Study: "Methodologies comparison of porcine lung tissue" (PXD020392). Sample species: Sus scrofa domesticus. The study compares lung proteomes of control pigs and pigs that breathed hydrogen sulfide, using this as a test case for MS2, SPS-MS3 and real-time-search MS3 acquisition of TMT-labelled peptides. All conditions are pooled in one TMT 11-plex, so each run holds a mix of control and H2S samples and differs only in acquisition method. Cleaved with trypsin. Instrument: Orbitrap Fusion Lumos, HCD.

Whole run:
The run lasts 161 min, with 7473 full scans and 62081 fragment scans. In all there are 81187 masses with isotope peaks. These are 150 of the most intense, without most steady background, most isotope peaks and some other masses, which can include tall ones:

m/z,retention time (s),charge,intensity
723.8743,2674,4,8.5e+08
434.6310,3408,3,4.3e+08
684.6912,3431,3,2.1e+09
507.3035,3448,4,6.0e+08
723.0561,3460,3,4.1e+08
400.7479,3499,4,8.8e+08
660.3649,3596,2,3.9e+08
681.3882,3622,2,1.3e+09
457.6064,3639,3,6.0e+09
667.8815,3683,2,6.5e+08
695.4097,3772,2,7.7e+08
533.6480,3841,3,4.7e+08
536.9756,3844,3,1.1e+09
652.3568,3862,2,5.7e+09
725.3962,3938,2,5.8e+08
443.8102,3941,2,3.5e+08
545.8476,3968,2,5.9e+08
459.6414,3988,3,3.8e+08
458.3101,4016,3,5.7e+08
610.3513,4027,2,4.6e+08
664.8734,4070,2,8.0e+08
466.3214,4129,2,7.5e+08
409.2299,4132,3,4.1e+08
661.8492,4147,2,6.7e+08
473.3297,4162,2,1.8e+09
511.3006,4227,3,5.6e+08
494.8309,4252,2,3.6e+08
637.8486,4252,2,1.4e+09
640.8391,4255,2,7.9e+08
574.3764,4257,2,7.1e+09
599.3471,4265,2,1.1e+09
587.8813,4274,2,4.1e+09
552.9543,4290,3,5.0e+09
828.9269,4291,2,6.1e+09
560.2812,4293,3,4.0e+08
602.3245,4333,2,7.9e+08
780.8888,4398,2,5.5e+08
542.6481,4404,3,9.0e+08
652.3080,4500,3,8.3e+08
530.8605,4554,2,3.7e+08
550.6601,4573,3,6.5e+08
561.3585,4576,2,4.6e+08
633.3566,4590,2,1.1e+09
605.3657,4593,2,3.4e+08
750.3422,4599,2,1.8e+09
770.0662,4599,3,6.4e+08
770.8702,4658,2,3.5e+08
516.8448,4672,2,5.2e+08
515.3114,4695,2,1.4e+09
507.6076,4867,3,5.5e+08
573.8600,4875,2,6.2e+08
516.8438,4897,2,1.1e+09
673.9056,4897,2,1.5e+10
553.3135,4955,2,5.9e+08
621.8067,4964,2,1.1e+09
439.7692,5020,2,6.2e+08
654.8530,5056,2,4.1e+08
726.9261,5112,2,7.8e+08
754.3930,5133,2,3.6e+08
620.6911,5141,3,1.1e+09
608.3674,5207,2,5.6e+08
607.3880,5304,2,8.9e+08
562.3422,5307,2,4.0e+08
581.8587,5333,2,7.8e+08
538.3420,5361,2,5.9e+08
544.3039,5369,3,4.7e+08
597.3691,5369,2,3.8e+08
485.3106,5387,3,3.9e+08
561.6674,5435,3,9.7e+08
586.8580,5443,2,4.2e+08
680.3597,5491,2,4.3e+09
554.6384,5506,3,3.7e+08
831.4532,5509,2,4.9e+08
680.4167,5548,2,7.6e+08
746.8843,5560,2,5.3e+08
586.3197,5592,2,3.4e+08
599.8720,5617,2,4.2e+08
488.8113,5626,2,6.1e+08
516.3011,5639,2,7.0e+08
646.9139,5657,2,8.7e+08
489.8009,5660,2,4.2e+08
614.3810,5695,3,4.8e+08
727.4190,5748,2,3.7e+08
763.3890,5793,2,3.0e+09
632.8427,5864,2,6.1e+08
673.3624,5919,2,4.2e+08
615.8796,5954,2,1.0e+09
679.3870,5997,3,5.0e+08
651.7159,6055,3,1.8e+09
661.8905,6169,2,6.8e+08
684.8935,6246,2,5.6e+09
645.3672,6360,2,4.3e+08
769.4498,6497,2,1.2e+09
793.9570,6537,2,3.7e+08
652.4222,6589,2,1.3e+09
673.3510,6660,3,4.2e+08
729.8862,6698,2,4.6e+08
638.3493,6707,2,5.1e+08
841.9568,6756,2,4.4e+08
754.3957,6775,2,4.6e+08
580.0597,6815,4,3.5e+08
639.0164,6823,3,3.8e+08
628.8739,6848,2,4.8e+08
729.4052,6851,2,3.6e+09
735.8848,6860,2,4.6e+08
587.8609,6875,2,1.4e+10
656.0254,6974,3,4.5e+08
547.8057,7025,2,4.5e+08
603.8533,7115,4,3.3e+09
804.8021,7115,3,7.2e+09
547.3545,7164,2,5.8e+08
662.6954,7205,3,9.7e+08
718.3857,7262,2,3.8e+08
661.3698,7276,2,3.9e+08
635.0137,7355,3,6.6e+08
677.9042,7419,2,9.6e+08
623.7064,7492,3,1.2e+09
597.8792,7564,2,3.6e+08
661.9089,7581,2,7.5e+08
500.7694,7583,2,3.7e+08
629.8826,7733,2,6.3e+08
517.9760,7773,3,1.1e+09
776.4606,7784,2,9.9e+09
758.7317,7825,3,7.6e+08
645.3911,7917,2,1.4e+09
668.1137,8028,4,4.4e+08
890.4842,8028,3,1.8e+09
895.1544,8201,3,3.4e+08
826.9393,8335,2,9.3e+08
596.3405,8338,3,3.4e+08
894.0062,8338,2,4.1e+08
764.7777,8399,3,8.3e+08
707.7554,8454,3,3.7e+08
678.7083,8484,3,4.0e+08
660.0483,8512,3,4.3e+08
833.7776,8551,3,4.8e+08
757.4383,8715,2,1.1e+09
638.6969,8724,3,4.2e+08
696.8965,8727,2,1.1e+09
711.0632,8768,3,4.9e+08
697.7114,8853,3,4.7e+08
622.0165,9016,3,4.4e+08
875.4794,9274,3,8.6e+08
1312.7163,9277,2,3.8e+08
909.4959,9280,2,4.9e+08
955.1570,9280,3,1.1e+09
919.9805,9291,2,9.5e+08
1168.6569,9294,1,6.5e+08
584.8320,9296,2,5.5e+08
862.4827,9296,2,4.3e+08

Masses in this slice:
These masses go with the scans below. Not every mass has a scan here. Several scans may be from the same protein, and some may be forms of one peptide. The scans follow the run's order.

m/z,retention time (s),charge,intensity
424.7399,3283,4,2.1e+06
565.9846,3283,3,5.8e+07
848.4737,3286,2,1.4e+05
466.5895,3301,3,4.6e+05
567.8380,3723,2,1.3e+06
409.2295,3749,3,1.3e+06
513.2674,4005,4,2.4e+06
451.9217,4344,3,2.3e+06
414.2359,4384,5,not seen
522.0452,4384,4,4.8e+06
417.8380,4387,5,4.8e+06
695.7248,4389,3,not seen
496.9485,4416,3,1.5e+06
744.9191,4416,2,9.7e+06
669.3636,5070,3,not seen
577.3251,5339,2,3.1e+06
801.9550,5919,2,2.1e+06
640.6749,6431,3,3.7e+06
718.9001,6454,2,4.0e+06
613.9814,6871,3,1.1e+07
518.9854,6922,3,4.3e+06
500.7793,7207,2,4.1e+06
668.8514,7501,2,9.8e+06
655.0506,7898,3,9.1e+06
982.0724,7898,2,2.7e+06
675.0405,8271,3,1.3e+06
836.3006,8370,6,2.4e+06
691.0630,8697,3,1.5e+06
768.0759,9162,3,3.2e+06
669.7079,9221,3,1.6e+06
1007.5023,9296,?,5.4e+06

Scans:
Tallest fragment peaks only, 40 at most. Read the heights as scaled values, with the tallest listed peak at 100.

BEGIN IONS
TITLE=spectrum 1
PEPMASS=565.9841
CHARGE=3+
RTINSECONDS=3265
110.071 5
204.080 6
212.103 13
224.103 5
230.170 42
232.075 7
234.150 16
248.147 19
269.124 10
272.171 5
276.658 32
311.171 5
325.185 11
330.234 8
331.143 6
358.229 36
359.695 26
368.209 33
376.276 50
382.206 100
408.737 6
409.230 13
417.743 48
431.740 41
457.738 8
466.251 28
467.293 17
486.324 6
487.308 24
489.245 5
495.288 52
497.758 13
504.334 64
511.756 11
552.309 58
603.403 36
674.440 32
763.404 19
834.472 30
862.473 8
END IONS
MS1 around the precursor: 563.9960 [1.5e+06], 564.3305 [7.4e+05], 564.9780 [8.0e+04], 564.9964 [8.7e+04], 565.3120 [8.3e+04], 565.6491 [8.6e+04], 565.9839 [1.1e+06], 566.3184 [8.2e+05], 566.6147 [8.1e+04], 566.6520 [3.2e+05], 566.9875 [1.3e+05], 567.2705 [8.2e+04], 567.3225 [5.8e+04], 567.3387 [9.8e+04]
Proposed sequence: [+229.1629]-QHGPNVC[+57.0215]AVQK[+229.1629]
Estimated probability: 99%
Source protein: Transforming growth factor-beta-induced protein ig-h3 (TGFBI, O11780)
Marked peaks: imm. H 110.071, internal-C[+57.0215]A-CO 204.080, internal-PN 212.103, whole tag 230.170, internal-C[+57.0215]A 232.075, b_2(2+) 248.147, internal-GPN 269.124, b_3(2+) 276.658, internal-PNV 311.171, b_4(2+) 325.185, a_1 330.234, internal-VC[+57.0215]A 331.143, b_1 358.229, y_1 376.276, b_5(2+) 382.206, y_5-NH3(2+) 409.230, y_5(2+) 417.743, b_6(2+) 431.740, a_2 467.293, y_2-H2O 486.324, y_2-NH3 487.308, b_2 495.288, y_2 504.334, b_7(2+) 511.756, b_3 552.309, y_3 603.403, y_4 674.440, b_5 763.404, y_5 834.472, b_6 862.473

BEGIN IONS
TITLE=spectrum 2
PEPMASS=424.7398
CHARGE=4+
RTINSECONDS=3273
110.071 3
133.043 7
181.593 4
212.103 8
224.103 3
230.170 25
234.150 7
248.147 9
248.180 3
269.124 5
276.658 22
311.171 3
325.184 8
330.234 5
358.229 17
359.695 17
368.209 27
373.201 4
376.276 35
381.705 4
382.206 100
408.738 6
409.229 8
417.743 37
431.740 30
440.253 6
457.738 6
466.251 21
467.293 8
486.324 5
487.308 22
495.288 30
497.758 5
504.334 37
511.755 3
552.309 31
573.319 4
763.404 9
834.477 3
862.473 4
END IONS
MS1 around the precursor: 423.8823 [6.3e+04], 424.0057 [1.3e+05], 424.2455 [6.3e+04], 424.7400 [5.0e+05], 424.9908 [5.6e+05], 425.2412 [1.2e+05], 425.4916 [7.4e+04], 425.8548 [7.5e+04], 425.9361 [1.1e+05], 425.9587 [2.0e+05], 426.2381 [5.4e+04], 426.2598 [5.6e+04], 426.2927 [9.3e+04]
The same neutral mass as scan 1, at another charge and at about the same time. The peaks in common include scan 1's b_5(2+), b_6, b_6(2+), b_7(2+), y_1, y_2, y_5 and y_5(2+).
Proposed sequence: [+229.1629]-QHGPNVC[+57.0215]AVQK[+229.1629]
Estimated probability: 99%
Source protein: Transforming growth factor-beta-induced protein ig-h3 (TGFBI, O11780)
Marked peaks: imm. H 110.071, imm. C(cam) 133.043, internal-PN 212.103, whole tag 230.170, b_2(2+) 248.147, internal-GPN 269.124, b_3(2+) 276.658, internal-PNV 311.171, b_4(2+) 325.184, a_1 330.234, b_1 358.229, b_5-H2O(2+) 373.201, y_1 376.276, b_5(2+) 382.206, y_5-NH3(2+) 409.229, y_5(2+) 417.743, b_6(2+) 431.740, a_2 467.293, y_2-H2O 486.324, y_2-NH3 487.308, b_2 495.288, y_2 504.334, b_7(2+) 511.755, b_3 552.309, b_5 763.404, y_5 834.477, b_6 862.473

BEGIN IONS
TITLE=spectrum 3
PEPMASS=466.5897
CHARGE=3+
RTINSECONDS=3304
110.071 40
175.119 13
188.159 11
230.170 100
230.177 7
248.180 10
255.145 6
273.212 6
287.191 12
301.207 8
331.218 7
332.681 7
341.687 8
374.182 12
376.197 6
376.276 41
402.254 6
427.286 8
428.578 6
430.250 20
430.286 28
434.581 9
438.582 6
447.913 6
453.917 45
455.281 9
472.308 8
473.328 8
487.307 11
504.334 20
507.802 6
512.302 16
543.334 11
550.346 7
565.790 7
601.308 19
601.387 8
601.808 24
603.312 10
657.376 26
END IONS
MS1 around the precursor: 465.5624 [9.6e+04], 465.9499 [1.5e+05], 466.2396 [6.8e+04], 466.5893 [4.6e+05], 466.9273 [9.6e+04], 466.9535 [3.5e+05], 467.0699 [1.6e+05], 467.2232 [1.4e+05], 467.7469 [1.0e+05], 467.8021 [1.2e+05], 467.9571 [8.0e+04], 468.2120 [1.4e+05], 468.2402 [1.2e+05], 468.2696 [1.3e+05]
Proposed sequence: none found

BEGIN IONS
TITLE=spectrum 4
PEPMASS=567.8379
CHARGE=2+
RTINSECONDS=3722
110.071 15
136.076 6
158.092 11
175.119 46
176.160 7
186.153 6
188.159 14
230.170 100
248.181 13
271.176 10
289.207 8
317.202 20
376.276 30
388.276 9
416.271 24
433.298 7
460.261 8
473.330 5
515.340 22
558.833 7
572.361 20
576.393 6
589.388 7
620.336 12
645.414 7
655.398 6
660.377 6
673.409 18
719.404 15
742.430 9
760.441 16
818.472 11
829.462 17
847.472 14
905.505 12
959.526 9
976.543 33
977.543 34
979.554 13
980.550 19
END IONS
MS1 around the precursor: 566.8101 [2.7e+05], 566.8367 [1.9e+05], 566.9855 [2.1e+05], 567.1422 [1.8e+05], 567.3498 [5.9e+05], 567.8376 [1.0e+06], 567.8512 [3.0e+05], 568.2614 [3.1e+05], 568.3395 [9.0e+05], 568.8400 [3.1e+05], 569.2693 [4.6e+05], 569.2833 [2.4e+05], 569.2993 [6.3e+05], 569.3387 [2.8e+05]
Proposed sequence: [+229.1629]-SVVGTSSLR
Estimated probability: 99%
Source protein: Porphobilinogen deaminase (HMBS, A0A8D2ACQ4)
Marked peaks: y_1-NH3 158.092, y_1 175.119, whole tag 230.170, y_2-NH3 271.176, a_1 289.207, b_1 317.202, a_2 388.276, b_2 416.271, b_3 515.340, prec-H2O(2+) 558.833, b_4 572.361, y_6 620.336, a_5 645.414, b_5-H2O 655.398, b_5 673.409, y_7 719.404, b_6-H2O 742.430, b_6 760.441, y_8 818.472, b_7-H2O 829.462, b_7 847.472

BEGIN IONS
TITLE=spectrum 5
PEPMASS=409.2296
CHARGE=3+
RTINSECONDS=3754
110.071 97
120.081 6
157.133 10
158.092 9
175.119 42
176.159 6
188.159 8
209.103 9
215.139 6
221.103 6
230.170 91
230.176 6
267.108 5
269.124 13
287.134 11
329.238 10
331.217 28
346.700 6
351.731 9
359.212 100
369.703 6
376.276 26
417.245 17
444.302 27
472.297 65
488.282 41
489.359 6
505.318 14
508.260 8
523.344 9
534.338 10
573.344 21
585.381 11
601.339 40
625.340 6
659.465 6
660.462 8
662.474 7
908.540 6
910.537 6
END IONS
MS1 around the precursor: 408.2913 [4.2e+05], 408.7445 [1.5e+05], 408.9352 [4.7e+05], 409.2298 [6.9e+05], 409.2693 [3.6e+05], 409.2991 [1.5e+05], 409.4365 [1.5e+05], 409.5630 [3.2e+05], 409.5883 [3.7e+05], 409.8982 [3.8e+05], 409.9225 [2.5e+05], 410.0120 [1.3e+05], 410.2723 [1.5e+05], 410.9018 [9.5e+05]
Proposed sequence: [+229.1629]-ELEHALER
Estimated probability: 99%
Source protein: Porphobilinogen deaminase (HMBS, A0A8D2ACQ4)
Marked peaks: imm. H 110.071, y_1-NH3 158.092, y_1 175.119, internal-HA 209.103, whole tag 230.170, internal-EH 267.108, y_2-NH3 287.134, a_1 331.217, b_1 359.212, b_4(2+) 369.703, y_3 417.245, a_2 444.302, b_2 472.297, y_4 488.282, a_3 573.344, b_3 601.339, y_5 625.340

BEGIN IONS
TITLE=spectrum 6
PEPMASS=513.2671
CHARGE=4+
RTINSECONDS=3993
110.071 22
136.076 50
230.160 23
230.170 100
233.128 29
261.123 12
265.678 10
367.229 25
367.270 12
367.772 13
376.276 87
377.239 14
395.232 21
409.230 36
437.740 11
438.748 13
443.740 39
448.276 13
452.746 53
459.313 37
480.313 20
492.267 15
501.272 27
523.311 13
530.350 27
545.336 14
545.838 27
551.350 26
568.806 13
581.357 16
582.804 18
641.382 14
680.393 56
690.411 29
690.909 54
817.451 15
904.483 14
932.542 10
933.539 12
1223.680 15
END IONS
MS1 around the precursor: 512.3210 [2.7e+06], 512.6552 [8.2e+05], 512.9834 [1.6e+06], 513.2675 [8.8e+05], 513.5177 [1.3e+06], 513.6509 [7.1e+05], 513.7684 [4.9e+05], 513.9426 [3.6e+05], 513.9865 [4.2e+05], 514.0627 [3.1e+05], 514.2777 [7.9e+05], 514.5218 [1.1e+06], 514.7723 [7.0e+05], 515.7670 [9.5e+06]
Proposed sequence: [+229.1629]-HLAEHSPYYEAM[+15.9949]K[+229.1629]
Estimated probability: 99%
Source protein: Heat shock protein 75 kDa, mitochondrial (A0A4X1VUS4)
Marked peaks: imm. H 110.071, imm. Y 136.076, whole tag 230.170, internal-PY-CO 233.128, internal-PY 261.123, b_1 367.229, y_1 376.276, b_5(2+) 409.230, b_6-H2O(2+) 443.740, b_6(2+) 452.746, y_2-CH4SO 459.313, b_2 480.313, b_7-H2O(2+) 492.267, b_7(2+) 501.272, y_2 523.311, y_3-CH4SO 530.350, b_3 551.350, b_8(2+) 582.804, b_4 680.393, b_5 817.451, b_6 904.483

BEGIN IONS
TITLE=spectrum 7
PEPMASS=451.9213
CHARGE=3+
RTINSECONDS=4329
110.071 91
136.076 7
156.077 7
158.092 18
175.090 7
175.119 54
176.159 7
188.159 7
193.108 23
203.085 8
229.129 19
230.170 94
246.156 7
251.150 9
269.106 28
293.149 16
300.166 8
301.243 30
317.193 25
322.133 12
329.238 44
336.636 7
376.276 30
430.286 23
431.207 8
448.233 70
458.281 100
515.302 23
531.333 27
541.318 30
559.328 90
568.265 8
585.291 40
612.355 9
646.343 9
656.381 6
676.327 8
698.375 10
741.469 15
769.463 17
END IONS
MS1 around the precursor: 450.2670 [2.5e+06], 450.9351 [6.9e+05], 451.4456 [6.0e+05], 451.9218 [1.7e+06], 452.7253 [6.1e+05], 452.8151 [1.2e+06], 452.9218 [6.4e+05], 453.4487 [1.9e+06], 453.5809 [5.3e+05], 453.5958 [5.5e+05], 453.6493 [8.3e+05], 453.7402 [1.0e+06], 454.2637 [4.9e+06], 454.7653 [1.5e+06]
Proposed sequence: [+229.1629]-VETPLHMAAR
Estimated probability: 99%
Source protein: Ankyrin-1 (A0A8D0SYI6)
Marked peaks: imm. H 110.071, y_1-NH3 158.092, internal-MA-CO 175.090, y_1 175.119, internal-MA 203.085, y_2-NH3 229.129, whole tag 230.170, y_2 246.156, internal-LH 251.150, internal-HM 269.106, y_5(2+) 293.149, y_3-NH3 300.166, a_1 301.243, y_3 317.193, b_1 329.238, a_2 430.286, y_4-NH3 431.207, y_4 448.233, b_2 458.281, a_3 531.333, b_3-H2O 541.318, b_3 559.328, y_5-NH3 568.265, y_5 585.291, b_4 656.381, y_6 698.375, a_5 741.469, b_5 769.463

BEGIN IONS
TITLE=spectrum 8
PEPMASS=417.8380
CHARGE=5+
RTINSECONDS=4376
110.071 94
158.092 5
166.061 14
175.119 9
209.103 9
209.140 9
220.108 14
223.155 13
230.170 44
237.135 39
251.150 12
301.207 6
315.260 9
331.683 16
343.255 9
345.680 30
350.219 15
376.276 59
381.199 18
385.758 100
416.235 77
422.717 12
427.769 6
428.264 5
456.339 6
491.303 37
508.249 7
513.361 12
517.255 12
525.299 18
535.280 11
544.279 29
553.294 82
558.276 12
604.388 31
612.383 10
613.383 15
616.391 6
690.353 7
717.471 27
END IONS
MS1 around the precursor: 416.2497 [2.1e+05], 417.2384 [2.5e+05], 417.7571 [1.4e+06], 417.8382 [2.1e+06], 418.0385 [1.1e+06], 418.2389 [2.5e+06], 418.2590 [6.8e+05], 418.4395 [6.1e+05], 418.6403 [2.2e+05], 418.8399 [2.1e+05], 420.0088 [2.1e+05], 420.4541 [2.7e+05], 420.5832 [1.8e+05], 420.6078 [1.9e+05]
Proposed sequence: [+229.1629]-ADHHATNGVVHLIDK[+229.1629]
Estimated probability: 99%
Source protein: Transforming growth factor-beta-induced protein ig-h3 (TGFBI, O11780)
Marked peaks: imm. H 110.071, internal-HA 209.103, internal-VH-CO 209.140, internal-HL-CO 223.155, whole tag 230.170, internal-VH 237.135, internal-HL 251.150, b_1 301.207, b_4(2+) 345.680, internal-VHL 350.219, y_1 376.276, b_5(2+) 381.199, b_2 416.235, b_6-H2O(2+) 422.717, y_5(2+) 427.769, y_2 491.303, b_8-H2O(2+) 508.249, b_8(2+) 517.255, a_3 525.299, b_3-H2O 535.280, b_3 553.294, b_9-NH3(2+) 558.276, y_3 604.388, b_4 690.353, y_4 717.471

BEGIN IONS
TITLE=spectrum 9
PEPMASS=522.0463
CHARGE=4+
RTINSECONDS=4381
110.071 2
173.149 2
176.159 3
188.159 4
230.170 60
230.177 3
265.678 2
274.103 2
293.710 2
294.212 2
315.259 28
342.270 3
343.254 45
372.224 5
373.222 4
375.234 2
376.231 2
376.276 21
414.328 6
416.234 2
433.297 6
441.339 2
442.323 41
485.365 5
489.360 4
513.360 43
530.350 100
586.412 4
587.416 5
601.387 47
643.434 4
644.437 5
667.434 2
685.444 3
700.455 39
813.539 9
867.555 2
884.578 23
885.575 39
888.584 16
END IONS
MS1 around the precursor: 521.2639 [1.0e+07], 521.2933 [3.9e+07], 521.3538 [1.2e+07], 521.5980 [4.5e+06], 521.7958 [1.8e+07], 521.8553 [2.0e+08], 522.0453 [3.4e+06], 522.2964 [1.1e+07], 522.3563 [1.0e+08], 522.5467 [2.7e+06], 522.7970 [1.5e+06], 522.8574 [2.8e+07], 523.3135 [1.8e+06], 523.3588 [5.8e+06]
Proposed sequence: [+229.1629]-ADHHATNGVVHLIDK[+229.1629]
Estimated probability: 60%
Source protein: Transforming growth factor-beta-induced protein ig-h3 (TGFBI, O11780), if the peptide is right
Marked peaks: imm. H 110.071, whole tag 230.170, y_1 376.276, b_2 416.234, y_4-NH3 700.455

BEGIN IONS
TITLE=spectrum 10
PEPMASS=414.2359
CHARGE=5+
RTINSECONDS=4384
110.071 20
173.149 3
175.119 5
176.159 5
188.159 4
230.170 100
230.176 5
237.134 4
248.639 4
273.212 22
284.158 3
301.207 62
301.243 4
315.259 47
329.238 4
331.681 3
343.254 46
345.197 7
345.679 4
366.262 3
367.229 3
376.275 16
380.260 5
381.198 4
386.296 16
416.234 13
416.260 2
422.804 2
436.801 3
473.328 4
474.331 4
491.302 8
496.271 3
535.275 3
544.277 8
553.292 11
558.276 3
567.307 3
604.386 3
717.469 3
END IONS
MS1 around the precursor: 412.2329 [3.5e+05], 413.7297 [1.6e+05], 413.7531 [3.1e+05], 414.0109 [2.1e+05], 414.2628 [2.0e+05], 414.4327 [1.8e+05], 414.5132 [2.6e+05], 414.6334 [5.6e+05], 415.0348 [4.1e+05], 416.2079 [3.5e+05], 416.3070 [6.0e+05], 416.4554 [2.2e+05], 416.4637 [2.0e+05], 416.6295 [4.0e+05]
Compared with scan 8, the neutral mass is about 18.01 Da lighter. Shared peaks include that scan's b_2, b_3, b_4(2+), b_5(2+), y_1, y_2, y_3 and y_4.
Proposed sequence: [+229.1629]-ADHHAT[-18.0106]NGVVHLIDK[+229.1629]
Estimated probability: 80%
Source protein: Transforming growth factor-beta-induced protein ig-h3 (TGFBI, O11780), if the peptide is right
Marked peaks: imm. H 110.071, whole tag 230.170, a_1 273.212, b_1 301.207, b_4(2+) 345.679, y_1 376.275, b_5(2+) 381.198, b_2 416.234, y_2 491.302, b_3 553.292, y_3 604.386, y_4 717.469

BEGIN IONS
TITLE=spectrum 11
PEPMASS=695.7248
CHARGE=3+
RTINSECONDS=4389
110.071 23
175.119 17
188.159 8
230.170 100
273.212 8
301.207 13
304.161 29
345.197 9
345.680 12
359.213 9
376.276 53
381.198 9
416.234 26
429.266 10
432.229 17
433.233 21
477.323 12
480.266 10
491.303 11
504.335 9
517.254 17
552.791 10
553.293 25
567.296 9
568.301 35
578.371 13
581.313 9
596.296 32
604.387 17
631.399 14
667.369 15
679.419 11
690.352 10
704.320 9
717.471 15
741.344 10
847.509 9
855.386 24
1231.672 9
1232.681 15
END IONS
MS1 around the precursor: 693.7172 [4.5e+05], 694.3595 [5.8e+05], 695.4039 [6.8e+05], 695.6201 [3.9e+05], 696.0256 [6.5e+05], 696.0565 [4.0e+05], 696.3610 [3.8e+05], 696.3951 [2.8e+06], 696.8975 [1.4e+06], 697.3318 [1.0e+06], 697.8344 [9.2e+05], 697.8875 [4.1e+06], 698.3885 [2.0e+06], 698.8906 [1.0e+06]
The same neutral mass as scan 8, in a different charge state and at about the same time. The peaks in common include scan 8's b_4, b_4(2+), b_5(2+), b_8(2+), y_1, y_2, y_3 and y_4.
Proposed sequence: [+229.1629]-ADHHATNGVVHLIDK[+229.1629]
Estimated probability: 99%
Source protein: Transforming growth factor-beta-induced protein ig-h3 (TGFBI, O11780)
Marked peaks: imm. H 110.071, whole tag 230.170, a_1 273.212, b_1 301.207, b_4(2+) 345.680, y_1 376.276, b_5(2+) 381.198, b_2 416.234, y_2 491.303, b_8(2+) 517.254, b_3 553.293, y_3 604.387, b_4 690.352, y_4 717.471

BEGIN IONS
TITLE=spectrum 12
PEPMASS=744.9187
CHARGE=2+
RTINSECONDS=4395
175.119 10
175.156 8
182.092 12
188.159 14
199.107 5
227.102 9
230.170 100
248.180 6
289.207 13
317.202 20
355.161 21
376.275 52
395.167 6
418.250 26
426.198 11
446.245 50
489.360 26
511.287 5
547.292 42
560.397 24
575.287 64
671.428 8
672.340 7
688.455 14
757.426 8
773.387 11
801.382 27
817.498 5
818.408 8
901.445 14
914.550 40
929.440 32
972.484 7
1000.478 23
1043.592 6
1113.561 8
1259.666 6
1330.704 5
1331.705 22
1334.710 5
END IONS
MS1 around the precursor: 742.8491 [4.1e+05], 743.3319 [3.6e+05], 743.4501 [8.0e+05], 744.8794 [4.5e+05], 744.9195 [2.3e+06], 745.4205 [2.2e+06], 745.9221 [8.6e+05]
Proposed sequence: [+229.1629]-SEEPEQALK[+229.1629]
Estimated probability: 99%
Source protein: Ankyrin-1 (A0A8D0SYI6)
Marked peaks: internal-EP-CO 199.107, internal-EP 227.102, whole tag 230.170, a_1 289.207, b_1 317.202, internal-PEQ 355.161, y_1 376.275, a_2 418.250, internal-PEQA 426.198, b_2 446.245, y_2 489.360, a_3 547.292, y_3 560.397, b_3 575.287, y_4-NH3 671.428, b_4 672.340, y_4 688.455, a_5 773.387, b_5 801.382, y_5 817.498, a_6 901.445, y_6 914.550, b_6 929.440, a_7 972.484, b_7 1000.478, y_7 1043.592, b_8 1113.561

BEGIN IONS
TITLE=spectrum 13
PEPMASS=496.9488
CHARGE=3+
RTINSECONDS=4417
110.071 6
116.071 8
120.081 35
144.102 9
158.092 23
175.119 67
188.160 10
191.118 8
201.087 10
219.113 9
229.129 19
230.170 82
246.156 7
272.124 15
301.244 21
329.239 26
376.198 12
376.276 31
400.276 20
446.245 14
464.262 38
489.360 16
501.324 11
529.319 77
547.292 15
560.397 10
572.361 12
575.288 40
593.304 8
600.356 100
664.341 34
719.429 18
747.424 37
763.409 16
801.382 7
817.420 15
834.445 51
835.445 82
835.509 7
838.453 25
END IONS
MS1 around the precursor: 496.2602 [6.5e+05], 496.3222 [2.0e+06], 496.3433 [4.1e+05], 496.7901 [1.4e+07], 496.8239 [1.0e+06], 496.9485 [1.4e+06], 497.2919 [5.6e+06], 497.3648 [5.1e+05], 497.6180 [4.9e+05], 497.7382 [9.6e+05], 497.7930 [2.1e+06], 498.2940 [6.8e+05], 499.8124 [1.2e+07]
Same neutral mass as scan 12, in a different charge state and at about the same time. The peaks in common include scan 12's b_2, b_3, b_5, y_1, y_2 and y_3.
Proposed sequence: [+229.1629]-SEEPEQALK[+229.1629]
Estimated probability: 90%
Source protein: Ankyrin-1 (A0A8D0SYI6)
Marked peaks: whole tag 230.170, y_1 376.276, b_2 446.245, y_2 489.360, a_3 547.292, y_3 560.397, b_3 575.288, b_5 801.382
Apparently also in the isolation window: [+229.1629]-VAEAFAR, charge 2, m/z 496.79; its peaks: y_1 175.119, y_2 246.156, b_2 400.276, y_4 464.262, b_3 529.319, y_5 593.304, b_4 600.356, y_6 664.341, b_5 747.424

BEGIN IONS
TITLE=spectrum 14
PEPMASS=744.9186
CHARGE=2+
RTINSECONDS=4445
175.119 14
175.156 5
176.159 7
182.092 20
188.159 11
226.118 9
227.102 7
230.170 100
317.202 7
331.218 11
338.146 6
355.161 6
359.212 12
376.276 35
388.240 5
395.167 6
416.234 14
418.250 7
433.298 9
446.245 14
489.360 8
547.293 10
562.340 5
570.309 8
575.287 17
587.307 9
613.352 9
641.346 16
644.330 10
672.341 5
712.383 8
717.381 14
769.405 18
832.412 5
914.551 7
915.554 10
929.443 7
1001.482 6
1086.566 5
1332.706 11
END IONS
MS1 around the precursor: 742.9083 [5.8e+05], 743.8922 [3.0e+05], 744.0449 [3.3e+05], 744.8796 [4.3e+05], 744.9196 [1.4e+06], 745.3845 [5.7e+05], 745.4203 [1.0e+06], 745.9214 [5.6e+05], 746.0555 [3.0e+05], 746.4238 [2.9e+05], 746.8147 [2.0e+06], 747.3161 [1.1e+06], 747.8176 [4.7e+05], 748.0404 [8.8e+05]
The same precursor as scan 12. Shared peaks include scan 12's b_1, b_2, b_3, b_4, b_6, y_1, y_2 and y_6.
Proposed sequence: [+229.1629]-SEEPEQALK[+229.1629]
Estimated probability: 99%
Source protein: Ankyrin-1 (A0A8D0SYI6)
Marked peaks: whole tag 230.170, b_1 317.202, internal-PEQ 355.161, y_1 376.276, a_2 418.250, b_2 446.245, y_2 489.360, a_3 547.293, b_3 575.287, b_4 672.341, y_6 914.551, b_6 929.443

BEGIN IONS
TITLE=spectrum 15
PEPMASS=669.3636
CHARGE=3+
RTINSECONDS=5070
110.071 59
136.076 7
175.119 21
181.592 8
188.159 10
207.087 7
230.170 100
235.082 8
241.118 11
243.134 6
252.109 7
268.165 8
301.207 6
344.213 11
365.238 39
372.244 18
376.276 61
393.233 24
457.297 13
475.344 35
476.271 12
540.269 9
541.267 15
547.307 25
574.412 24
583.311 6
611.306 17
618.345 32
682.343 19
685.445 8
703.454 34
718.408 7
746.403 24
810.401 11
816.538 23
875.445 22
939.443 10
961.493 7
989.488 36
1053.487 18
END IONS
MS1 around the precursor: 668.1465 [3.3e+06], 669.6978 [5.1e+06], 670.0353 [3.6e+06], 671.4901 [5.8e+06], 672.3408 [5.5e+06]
Proposed sequence: [+229.1629]-YM[+15.9949]AAQENHLEVVK[+229.1629]
Estimated probability: 99%
Source protein: Ankyrin-1 (A0A8D0SYI6)
Marked peaks: imm. H 110.071, imm. Y 136.076, whole tag 230.170, internal-LE 243.134, internal-NH 252.109, a_1 365.238, y_1 376.276, b_1 393.233, y_2 475.344, b_2-CH4SO 476.271, b_2 540.269, b_3-CH4SO 547.307, y_3 574.412, a_3 583.311, b_3 611.306, b_4-CH4SO 618.345, b_4 682.343, y_4-H2O 685.445, y_4 703.454, b_5-CH4SO 746.403, b_5 810.401, y_5 816.538, b_6-CH4SO 875.445, b_6 939.443, b_7-CH4SO 989.488, b_7 1053.487

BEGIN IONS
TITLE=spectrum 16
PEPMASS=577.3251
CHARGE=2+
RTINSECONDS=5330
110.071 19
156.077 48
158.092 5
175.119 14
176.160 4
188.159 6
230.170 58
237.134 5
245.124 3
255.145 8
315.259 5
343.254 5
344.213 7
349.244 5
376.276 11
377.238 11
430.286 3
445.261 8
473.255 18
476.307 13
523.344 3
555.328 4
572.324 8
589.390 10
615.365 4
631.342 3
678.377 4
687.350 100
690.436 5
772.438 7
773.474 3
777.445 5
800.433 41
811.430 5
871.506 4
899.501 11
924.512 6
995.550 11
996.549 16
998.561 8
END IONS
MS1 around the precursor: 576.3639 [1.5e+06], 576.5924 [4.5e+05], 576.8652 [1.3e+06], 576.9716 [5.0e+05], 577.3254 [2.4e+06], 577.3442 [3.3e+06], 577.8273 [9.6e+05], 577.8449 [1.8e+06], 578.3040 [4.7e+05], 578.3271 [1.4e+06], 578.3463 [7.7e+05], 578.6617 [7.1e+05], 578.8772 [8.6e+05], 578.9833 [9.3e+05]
Proposed sequence: [+229.1629]-NEVDLVVH
Estimated probability: 99%
Source protein: Porphobilinogen deaminase (HMBS, A0A8D2ACQ4)
Marked peaks: imm. H 110.071, y_1 156.077, whole tag 230.170, y_2-H2O 237.134, y_2 255.145, b_1 344.213, a_2 445.261, b_2 473.255, b_3 572.324, b_4 687.350, a_5 772.438, b_5 800.433, a_6 871.506, b_6 899.501, b_7 998.561

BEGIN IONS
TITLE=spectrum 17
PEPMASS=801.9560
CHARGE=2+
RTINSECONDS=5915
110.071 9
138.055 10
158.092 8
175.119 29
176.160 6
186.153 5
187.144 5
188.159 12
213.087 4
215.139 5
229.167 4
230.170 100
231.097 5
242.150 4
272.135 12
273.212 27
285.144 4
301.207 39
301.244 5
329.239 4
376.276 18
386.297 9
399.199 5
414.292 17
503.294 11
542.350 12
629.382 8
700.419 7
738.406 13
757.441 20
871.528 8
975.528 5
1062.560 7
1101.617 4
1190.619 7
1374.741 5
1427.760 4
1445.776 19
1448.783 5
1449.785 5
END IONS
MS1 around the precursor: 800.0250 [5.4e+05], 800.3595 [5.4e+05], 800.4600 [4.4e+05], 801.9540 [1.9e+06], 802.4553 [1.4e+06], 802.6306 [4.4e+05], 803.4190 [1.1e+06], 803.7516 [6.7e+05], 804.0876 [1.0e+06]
Proposed sequence: [+229.1629]-AIQSAGLTETLNR
Estimated probability: 99%
Source protein: Transforming growth factor-beta-induced protein ig-h3 (TGFBI, O11780)
Marked peaks: y_1-NH3 158.092, y_1 175.119, internal-LT-CO 187.144, internal-TE-H2O 213.087, internal-LT 215.139, whole tag 230.170, internal-TE 231.097, internal-IQ 242.150, y_2-NH3 272.135, a_1 273.212, b_1 301.207, a_2 386.297, b_2 414.292, y_4 503.294, b_3 542.350, b_4 629.382, b_5 700.419, b_6 757.441

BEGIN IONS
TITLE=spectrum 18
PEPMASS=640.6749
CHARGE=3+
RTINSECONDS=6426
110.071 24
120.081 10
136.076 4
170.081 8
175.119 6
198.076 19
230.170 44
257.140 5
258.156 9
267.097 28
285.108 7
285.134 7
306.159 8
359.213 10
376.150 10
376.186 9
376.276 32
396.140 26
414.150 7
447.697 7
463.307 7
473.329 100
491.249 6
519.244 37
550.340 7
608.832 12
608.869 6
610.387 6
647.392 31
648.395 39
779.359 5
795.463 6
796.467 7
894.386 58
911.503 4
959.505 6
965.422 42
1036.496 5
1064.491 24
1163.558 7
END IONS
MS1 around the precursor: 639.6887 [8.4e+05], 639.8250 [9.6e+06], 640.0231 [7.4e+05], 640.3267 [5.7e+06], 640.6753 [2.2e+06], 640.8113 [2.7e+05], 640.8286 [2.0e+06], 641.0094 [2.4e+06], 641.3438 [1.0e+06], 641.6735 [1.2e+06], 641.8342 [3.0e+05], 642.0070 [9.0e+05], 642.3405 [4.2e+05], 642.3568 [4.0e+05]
Proposed sequence: [+229.1629]-EC[+57.0215]PYDAVVFHPK[+229.1629]
Estimated probability: 99%
Source protein: Porphobilinogen deaminase (HMBS, A0A8D2ACQ4)
Marked peaks: imm. H 110.071, imm. F 120.081, imm. Y 136.076, whole tag 230.170, internal-FH-CO 257.140, internal-FH 285.134, b_1 359.213, internal-PYD 376.150, y_1 376.276, y_2 473.329, a_2 491.249, b_2 519.244, y_3 610.387, b_4 779.359, b_5 894.386, b_6 965.422, a_7 1036.496, b_7 1064.491, b_8 1163.558

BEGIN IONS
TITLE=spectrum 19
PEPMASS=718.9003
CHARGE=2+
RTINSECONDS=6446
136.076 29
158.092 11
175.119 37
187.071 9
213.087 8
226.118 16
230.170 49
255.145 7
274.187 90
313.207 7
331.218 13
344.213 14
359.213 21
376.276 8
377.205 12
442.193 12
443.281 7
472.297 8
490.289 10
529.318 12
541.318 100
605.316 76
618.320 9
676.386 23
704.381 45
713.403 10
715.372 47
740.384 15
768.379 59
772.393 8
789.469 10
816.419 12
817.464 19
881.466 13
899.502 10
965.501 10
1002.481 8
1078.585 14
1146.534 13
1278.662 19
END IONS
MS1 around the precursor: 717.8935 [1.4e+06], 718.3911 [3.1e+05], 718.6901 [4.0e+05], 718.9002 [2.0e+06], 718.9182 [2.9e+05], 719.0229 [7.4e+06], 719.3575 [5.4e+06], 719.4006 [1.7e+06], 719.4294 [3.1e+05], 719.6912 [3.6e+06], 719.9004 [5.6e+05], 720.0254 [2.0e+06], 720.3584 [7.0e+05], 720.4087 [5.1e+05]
Proposed sequence: [+229.1629]-ELGPSVSLYSR
Estimated probability: 99%
Source protein: Heat shock protein 75 kDa, mitochondrial (A0A4X1VUS4)
Marked peaks: imm. Y 136.076, y_1-NH3 158.092, y_1 175.119, whole tag 230.170, a_1 331.218, b_1 359.213, b_2 472.297, b_3 529.318, b_5 713.403, b_7 899.502, y_9 965.501, y_10 1078.585
Apparently also in the isolation window: [+229.1629]-M[+15.9949]LDYLQGSGETPQTDVR, charge 3, m/z 719.02; its peaks: y_2 274.187, b_2 490.289, b_3 605.316, y_5 618.320, y_6 715.372, b_4 768.379, y_7 816.419, b_5 881.466, y_9 1002.481, y_11 1146.534

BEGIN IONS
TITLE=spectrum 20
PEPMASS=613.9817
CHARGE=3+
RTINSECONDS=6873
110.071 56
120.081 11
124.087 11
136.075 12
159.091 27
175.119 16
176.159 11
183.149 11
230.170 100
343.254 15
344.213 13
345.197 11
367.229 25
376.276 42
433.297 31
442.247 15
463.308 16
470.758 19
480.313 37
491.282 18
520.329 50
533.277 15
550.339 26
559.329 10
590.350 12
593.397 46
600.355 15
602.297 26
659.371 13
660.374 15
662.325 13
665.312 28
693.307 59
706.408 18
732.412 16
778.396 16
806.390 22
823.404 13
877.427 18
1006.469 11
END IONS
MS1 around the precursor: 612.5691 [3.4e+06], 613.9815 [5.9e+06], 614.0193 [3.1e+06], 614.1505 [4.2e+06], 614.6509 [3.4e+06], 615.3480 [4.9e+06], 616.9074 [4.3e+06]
Proposed sequence: [+229.1629]-DTSC[+57.0215]LAEQWSGK[+229.1629]
Estimated probability: 99%
Source protein: Protein canopy homolog 3 (CNPY3, A5GFQ5)
Marked peaks: imm. W 159.091, whole tag 230.170, b_1 345.197, y_1 376.276, y_2 433.297, y_3 520.329, b_3 533.277, a_4 665.312, b_4 693.307, y_4 706.408, a_5 778.396, b_5 806.390, b_6 877.427, b_7 1006.469

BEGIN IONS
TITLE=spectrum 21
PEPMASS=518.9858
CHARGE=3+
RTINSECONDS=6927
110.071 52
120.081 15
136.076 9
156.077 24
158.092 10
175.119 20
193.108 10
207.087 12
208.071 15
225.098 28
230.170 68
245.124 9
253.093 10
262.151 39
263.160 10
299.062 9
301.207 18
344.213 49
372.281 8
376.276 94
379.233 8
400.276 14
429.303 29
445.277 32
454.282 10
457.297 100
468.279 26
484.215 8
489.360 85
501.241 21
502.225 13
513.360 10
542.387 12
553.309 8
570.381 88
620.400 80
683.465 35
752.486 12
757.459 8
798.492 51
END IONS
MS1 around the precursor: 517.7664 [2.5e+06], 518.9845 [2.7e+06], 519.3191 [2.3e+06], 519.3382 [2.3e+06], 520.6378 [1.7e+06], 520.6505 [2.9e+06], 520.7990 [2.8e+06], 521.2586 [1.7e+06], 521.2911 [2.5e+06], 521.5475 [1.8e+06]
Proposed sequence: [+229.1629]-NLLLN[+0.9840]HMIK[+229.1629]
Estimated probability: 99%
Source protein: Transforming growth factor-beta-induced protein ig-h3 (TGFBI, O11780)
Marked peaks: imm. H 110.071, internal-N[+0.9840]H-CO 225.098, whole tag 230.170, internal-N[+0.9840]H 253.093, b_1 344.213, y_1 376.276, y_4(2+) 379.233, a_2 429.303, b_2 457.297, b_6(2+) 468.279, y_2 489.360, a_3 542.387, b_3 570.381, y_3 620.400, b_4 683.465, y_4 757.459, b_5 798.492

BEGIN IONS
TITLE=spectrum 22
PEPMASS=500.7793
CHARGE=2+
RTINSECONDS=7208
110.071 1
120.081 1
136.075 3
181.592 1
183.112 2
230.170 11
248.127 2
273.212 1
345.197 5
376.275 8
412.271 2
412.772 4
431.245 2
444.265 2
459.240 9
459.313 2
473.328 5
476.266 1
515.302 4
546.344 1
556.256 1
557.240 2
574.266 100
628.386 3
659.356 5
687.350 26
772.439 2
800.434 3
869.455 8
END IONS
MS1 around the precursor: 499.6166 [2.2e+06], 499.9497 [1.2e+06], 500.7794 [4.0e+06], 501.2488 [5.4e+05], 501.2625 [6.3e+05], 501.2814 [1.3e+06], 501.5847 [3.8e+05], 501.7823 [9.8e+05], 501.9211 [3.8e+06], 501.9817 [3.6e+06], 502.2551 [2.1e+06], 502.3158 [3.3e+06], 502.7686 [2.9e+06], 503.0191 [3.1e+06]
Proposed sequence: unidentified

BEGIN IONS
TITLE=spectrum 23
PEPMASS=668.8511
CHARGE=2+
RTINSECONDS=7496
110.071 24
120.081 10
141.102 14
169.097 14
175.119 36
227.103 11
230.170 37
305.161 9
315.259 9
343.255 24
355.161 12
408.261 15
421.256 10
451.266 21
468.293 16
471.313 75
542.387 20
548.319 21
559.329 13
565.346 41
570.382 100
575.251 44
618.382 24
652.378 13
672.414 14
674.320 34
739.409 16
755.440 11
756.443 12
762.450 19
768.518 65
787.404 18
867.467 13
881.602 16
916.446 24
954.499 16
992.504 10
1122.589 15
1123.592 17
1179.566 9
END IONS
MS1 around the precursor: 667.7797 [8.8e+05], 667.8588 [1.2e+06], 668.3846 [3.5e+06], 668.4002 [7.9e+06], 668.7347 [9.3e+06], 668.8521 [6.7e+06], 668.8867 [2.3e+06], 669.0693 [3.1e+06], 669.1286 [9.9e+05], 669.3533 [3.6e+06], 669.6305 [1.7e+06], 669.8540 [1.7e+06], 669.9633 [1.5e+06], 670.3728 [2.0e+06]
Proposed sequence: [+229.1629]-DDDVIEVFR
Estimated probability: 99%
Source protein: Bis(monoacylglycero)phosphate synthase CLN5 (A0A480TN51)
Marked peaks: imm. F 120.081, y_1 175.119, whole tag 230.170, y_2-NH3 305.161, y_3 421.256, b_3 575.251, b_4 674.320, y_6 762.450, b_5 787.404, b_6 916.446, y_8 992.504
Apparently also in the isolation window: [+229.1629]-IQVVVLPASGASSPPPVR, charge 3, m/z 668.40; its peaks: y_4 468.293, b_2 471.313, y_5 565.346, b_3 570.382, y_6 652.378, y_7 739.409, b_5 768.518, y_9 867.467, b_6 881.602, y_10 954.499, y_12 1122.589

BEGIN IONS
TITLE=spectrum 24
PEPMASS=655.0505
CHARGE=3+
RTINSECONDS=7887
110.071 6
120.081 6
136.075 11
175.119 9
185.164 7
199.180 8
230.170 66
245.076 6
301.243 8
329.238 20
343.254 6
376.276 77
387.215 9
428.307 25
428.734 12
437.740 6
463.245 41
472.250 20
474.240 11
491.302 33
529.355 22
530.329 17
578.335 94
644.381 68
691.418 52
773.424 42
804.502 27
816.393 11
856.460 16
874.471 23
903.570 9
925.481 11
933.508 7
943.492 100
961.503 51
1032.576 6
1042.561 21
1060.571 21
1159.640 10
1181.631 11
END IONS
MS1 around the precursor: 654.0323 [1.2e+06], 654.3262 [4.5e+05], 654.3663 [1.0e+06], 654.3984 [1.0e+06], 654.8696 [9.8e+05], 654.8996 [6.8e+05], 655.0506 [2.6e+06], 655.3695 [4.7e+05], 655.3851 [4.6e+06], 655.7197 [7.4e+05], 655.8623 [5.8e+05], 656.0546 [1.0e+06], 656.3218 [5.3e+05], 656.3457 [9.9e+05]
Proposed sequence: [+229.1629]-VVTDETSVVLISDK[+229.1629]
Estimated probability: 99%
Source protein: Ankyrin-1 (A0A8D0SYI6)
Marked peaks: whole tag 230.170, internal-DE 245.076, a_1 301.243, b_1 329.238, y_1 376.276, b_2 428.307, y_2 491.302, b_3 529.355, y_3 578.335, b_4 644.381, y_4 691.418, b_5 773.424, y_5 804.502, b_6-H2O 856.460, b_6 874.471, y_6 903.570, a_7 933.508, b_7-H2O 943.492, b_7 961.503, a_8 1032.576, b_8-H2O 1042.561, b_8 1060.571, b_9 1159.640

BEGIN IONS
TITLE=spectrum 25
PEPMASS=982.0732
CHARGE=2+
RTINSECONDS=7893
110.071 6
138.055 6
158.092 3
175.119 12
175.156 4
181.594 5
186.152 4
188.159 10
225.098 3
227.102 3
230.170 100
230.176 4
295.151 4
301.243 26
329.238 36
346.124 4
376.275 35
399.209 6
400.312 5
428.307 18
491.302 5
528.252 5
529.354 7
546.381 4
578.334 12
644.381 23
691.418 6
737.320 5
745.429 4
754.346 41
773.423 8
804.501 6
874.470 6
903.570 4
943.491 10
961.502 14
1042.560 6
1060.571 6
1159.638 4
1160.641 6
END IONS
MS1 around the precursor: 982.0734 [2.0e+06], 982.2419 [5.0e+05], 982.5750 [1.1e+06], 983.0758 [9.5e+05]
Same neutral mass as scan 24, at another charge and at about the same time. Shared peaks include scan 24's b_8, b_9, y_1, y_2, y_3, y_4, y_5 and y_6.
Proposed sequence: [+229.1629]-VVTDETSVVLISDK[+229.1629]
Estimated probability: 99%
Source protein: Ankyrin-1 (A0A8D0SYI6)
Marked peaks: whole tag 230.170, a_1 301.243, b_1 329.238, internal-TDE 346.124, y_1 376.275, a_2 400.312, b_2 428.307, y_2 491.302, b_3 529.354, y_3 578.334, b_4 644.381, y_4 691.418, a_5 745.429, b_5 773.423, y_5 804.501, b_6 874.470, y_6 903.570, b_7-H2O 943.491, b_7 961.502, b_8-H2O 1042.560, b_8 1060.571, b_9 1159.638, b_9 isotope 1160.641

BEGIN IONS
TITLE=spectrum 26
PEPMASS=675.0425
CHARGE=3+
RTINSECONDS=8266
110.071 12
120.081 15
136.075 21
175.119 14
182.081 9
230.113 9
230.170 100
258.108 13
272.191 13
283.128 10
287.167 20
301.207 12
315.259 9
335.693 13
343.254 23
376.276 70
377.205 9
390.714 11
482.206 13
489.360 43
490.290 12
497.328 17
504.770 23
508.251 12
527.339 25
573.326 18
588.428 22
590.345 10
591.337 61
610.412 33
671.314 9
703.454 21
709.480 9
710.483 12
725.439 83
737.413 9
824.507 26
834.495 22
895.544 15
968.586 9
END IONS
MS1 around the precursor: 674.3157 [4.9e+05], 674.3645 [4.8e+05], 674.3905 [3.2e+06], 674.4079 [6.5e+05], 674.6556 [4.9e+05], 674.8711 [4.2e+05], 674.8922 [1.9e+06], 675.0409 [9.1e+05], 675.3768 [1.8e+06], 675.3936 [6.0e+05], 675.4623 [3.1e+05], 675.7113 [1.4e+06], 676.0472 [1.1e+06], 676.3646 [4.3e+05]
Proposed sequence: [+229.1629]-M[+15.9949]LTPPM[+15.9949]GTVMDVLK[+229.1629]
Estimated probability: 98%
Source protein: Transforming growth factor-beta-induced protein ig-h3 (TGFBI, O11780)
Marked peaks: whole tag 230.170, y_1 376.276, b_1 377.205, y_2 489.360, b_2 490.290, b_3-CH4SO 527.339, b_3-H2O 573.326, y_3 588.428, b_3 591.337, y_4 703.454, y_5 834.495

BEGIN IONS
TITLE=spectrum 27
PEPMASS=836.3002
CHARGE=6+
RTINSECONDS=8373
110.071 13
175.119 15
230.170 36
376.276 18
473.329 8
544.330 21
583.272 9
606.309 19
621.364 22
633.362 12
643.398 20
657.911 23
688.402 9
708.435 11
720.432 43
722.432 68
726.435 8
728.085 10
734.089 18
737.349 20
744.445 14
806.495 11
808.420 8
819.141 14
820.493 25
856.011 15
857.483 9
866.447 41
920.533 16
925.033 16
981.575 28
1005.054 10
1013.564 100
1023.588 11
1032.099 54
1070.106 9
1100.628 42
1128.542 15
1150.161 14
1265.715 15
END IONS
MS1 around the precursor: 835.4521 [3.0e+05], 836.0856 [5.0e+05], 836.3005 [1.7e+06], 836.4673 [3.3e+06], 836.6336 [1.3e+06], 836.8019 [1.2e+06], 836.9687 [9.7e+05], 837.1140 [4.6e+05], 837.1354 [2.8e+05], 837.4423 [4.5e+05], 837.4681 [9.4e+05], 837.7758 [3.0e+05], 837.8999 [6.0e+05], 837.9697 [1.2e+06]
Proposed sequence: [+229.1629]-NSLVTVNK[+229.1629]EPVAEADIMATN[+0.9840]GVVHTINTVLRPPANK[+229.1629]PQER at M+1
Estimated probability: 90%
Source protein: Transforming growth factor-beta-induced protein ig-h3 (TGFBI, O11780)
Marked peaks: imm. H 110.071, y_1 175.119, whole tag 230.170, b_3 544.330, internal-PVAEAD 583.272, y_9(2+) 633.362, b_4 643.398, b_8(2+) 657.911, y_16(3+) 688.402, b_9(2+) 722.432, b_5-H2O 726.435, y_17(3+) 734.089, b_5 744.445, y_20(3+) 819.141, b_11(2+) 820.493, b_12(2+) 856.011, y_21(3+) 857.483, b_13(2+) 920.533, y_14(2+) 925.033, y_15(2+) 981.575, b_15-NH3(2+) 1005.054, b_15(2+) 1013.564, y_16-NH3(2+) 1023.588, y_16(2+) 1032.099, b_16(2+) 1070.106, y_17(2+) 1100.628, y_18(2+) 1150.161, y_9 1265.715

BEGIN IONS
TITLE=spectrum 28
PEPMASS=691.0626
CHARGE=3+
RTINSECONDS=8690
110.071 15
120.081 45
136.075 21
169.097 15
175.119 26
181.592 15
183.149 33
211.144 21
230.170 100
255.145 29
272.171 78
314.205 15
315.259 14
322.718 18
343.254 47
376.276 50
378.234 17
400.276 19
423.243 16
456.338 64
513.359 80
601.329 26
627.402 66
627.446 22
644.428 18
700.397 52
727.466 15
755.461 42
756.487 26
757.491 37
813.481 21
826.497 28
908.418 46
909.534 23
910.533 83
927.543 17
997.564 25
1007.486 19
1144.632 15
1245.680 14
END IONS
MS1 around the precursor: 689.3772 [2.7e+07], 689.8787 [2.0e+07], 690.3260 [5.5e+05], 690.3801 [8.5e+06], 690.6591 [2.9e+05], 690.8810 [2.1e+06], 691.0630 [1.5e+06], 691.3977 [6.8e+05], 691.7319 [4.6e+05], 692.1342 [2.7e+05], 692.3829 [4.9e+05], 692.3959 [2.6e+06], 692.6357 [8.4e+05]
Proposed sequence: [+229.1629]-LLGNQATFSPIVTVEPR
Estimated probability: 99%
Source protein: Ankyrin-1 (A0A8D0SYI6)
Marked peaks: imm. F 120.081, y_1 175.119, internal-PI-CO 183.149, internal-PI 211.144, whole tag 230.170, y_2-NH3 255.145, y_2 272.171, internal-IVT 314.205, a_1 315.259, b_1 343.254, b_2 456.338, b_3 513.359, y_5 601.329, b_4 627.402, y_6 700.397, a_5 727.466, b_5 755.461, y_7 813.481, b_6 826.497, b_7-H2O 909.534, y_8 910.533, b_7 927.543, y_9 997.564, y_10 1144.632, y_11 1245.680

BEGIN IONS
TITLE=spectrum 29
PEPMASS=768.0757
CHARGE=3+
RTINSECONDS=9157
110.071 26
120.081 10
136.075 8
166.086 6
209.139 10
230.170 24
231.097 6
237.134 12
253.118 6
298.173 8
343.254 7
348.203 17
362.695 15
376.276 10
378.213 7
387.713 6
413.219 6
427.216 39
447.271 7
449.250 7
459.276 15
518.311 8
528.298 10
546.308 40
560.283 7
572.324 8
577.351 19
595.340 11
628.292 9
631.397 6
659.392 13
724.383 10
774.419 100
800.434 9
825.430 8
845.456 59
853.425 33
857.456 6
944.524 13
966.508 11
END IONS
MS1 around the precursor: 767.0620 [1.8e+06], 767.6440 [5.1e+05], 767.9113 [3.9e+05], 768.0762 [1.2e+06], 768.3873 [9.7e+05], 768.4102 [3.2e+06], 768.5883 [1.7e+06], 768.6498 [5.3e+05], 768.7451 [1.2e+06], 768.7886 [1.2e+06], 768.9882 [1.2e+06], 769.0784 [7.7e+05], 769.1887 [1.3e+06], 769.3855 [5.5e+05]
Proposed sequence: [+229.1629]-TGASIDAVTESGLTPLHVASF
Estimated probability: 90%
Source protein: Ankyrin-1 (A0A8D0SYI6)
Marked peaks: imm. H 110.071, imm. F 120.081, y_1 166.086, internal-HV-CO 209.139, whole tag 230.170, internal-TE 231.097, internal-HV 237.134, y_2 253.118, internal-PLH 348.203, internal-PLHV 447.271, internal-TPLH 449.250, b_3 459.276, a_4 518.311, b_4-H2O 528.298, b_4 546.308, y_5 560.283, a_5 631.397, b_5 659.392, b_6 774.419, b_7 845.456, b_8 944.524

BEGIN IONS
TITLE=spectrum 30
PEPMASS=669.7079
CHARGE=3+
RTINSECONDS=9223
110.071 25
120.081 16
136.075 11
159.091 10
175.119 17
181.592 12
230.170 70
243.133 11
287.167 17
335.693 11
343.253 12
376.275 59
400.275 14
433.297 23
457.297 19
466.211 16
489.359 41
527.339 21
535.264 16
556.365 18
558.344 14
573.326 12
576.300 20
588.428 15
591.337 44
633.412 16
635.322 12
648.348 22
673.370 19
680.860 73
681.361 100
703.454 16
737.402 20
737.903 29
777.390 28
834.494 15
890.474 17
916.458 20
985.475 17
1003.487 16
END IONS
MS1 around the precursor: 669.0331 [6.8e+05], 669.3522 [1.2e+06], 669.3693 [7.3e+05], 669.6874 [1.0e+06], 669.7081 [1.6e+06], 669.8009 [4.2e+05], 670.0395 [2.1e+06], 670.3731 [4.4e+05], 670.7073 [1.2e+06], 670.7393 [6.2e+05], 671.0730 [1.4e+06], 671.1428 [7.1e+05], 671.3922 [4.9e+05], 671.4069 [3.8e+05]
Against scan 26, the neutral mass is about 16.00 Da lighter. Recurring here: scan 26's b_3, y_1, y_2, y_3, y_4 and y_5.
Proposed sequence: [+229.1629]-M[+15.9949]LTPPMGTVMDVLK[+229.1629]
Estimated probability: 90%
Source protein: Transforming growth factor-beta-induced protein ig-h3 (TGFBI, O11780)
Marked peaks: whole tag 230.170, y_1 376.275, y_2 489.359, b_3-CH4SO 527.339, b_3-H2O 573.326, y_3 588.428, b_3 591.337, y_4 703.454, y_5 834.494

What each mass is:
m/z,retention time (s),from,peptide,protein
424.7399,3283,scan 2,[+229.1629]-QHGPNVC[+57.0215]AVQK[+229.1629],TGFBI
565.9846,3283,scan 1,[+229.1629]-QHGPNVC[+57.0215]AVQK[+229.1629],TGFBI
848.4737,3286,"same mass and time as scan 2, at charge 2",[+229.1629]-QHGPNVC[+57.0215]AVQK[+229.1629],TGFBI
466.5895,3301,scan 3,unassigned,-
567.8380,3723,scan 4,[+229.1629]-SVVGTSSLR,HMBS
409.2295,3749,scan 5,[+229.1629]-ELEHALER,HMBS
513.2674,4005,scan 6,[+229.1629]-HLAEHSPYYEAM[+15.9949]K[+229.1629],"Heat shock protein 75 kDa, mitochondrial (A0A4X1VUS4)"
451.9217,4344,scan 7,[+229.1629]-VETPLHMAAR,Ankyrin-1 (A0A8D0SYI6)
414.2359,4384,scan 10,[+229.1629]-ADHHAT[-18.0106]NGVVHLIDK[+229.1629] (uncertain),"TGFBI, if the peptide is right"
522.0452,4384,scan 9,[+229.1629]-ADHHATNGVVHLIDK[+229.1629] (uncertain),"TGFBI, if the peptide is right"
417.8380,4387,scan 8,[+229.1629]-ADHHATNGVVHLIDK[+229.1629],TGFBI
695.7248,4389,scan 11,[+229.1629]-ADHHATNGVVHLIDK[+229.1629],TGFBI
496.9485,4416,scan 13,[+229.1629]-SEEPEQALK[+229.1629],Ankyrin-1 (A0A8D0SYI6)
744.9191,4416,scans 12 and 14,[+229.1629]-SEEPEQALK[+229.1629],Ankyrin-1 (A0A8D0SYI6)
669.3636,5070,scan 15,[+229.1629]-YM[+15.9949]AAQENHLEVVK[+229.1629],Ankyrin-1 (A0A8D0SYI6)
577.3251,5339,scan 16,[+229.1629]-NEVDLVVH,HMBS
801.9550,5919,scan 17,[+229.1629]-AIQSAGLTETLNR,TGFBI
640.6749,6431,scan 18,[+229.1629]-EC[+57.0215]PYDAVVFHPK[+229.1629],HMBS
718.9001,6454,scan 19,[+229.1629]-ELGPSVSLYSR,"Heat shock protein 75 kDa, mitochondrial (A0A4X1VUS4)"
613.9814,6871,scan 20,[+229.1629]-DTSC[+57.0215]LAEQWSGK[+229.1629],CNPY3
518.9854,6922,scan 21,[+229.1629]-NLLLN[+0.9840]HMIK[+229.1629],TGFBI
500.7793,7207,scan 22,unassigned,-
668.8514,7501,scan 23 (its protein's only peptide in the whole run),[+229.1629]-DDDVIEVFR,Bis(monoacylglycero)phosphate synthase CLN5 (A0A480TN51) (rests on one peptide)
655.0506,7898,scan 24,[+229.1629]-VVTDETSVVLISDK[+229.1629],Ankyrin-1 (A0A8D0SYI6)
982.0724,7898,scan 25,[+229.1629]-VVTDETSVVLISDK[+229.1629],Ankyrin-1 (A0A8D0SYI6)
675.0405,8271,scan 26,[+229.1629]-M[+15.9949]LTPPM[+15.9949]GTVMDVLK[+229.1629],TGFBI
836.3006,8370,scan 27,[+229.1629]-NSLVTVNK[+229.1629]EPVAEADIMATN[+0.9840]GVVHTINTVLRPPANK[+229.1629]PQER at M+1,TGFBI
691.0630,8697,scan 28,[+229.1629]-LLGNQATFSPIVTVEPR,Ankyrin-1 (A0A8D0SYI6)
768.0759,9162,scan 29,[+229.1629]-TGASIDAVTESGLTPLHVASF,Ankyrin-1 (A0A8D0SYI6)
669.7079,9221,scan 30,[+229.1629]-M[+15.9949]LTPPMGTVMDVLK[+229.1629],TGFBI
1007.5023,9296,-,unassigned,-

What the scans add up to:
- Scans 1, 2, 8, 11, 17, 21, 26, 27 and 30: 6 peptides of Transforming growth factor-beta-induced protein ig-h3 (TGFBI, O11780). These scans cover residues 43-53, 220-234, 433-441, 497-510, 521-533 and 603-642 of its 683 residues. Scans 9 and 10 may belong here too.
- Scans 4, 5, 16 and 18: 4 peptides of Porphobilinogen deaminase (HMBS, A0A8D2ACQ4). These scans cover residues 136-151, 173-184 and 197-205 of its 417 residues.
- Scans 6 and 19: 2 peptides of Heat shock protein 75 kDa, mitochondrial (A0A4X1VUS4). These scans cover residues 356-366 and 504-516 of its 793 residues.
- Scans 7, 12, 13, 14, 15, 24, 25, 28 and 29: 6 peptides of Ankyrin-1 (A0A8D0SYI6). These scans cover residues 120-132, 397-417, 441-450, 792-805, 885-893 and 1132-1148 of its 1916 residues.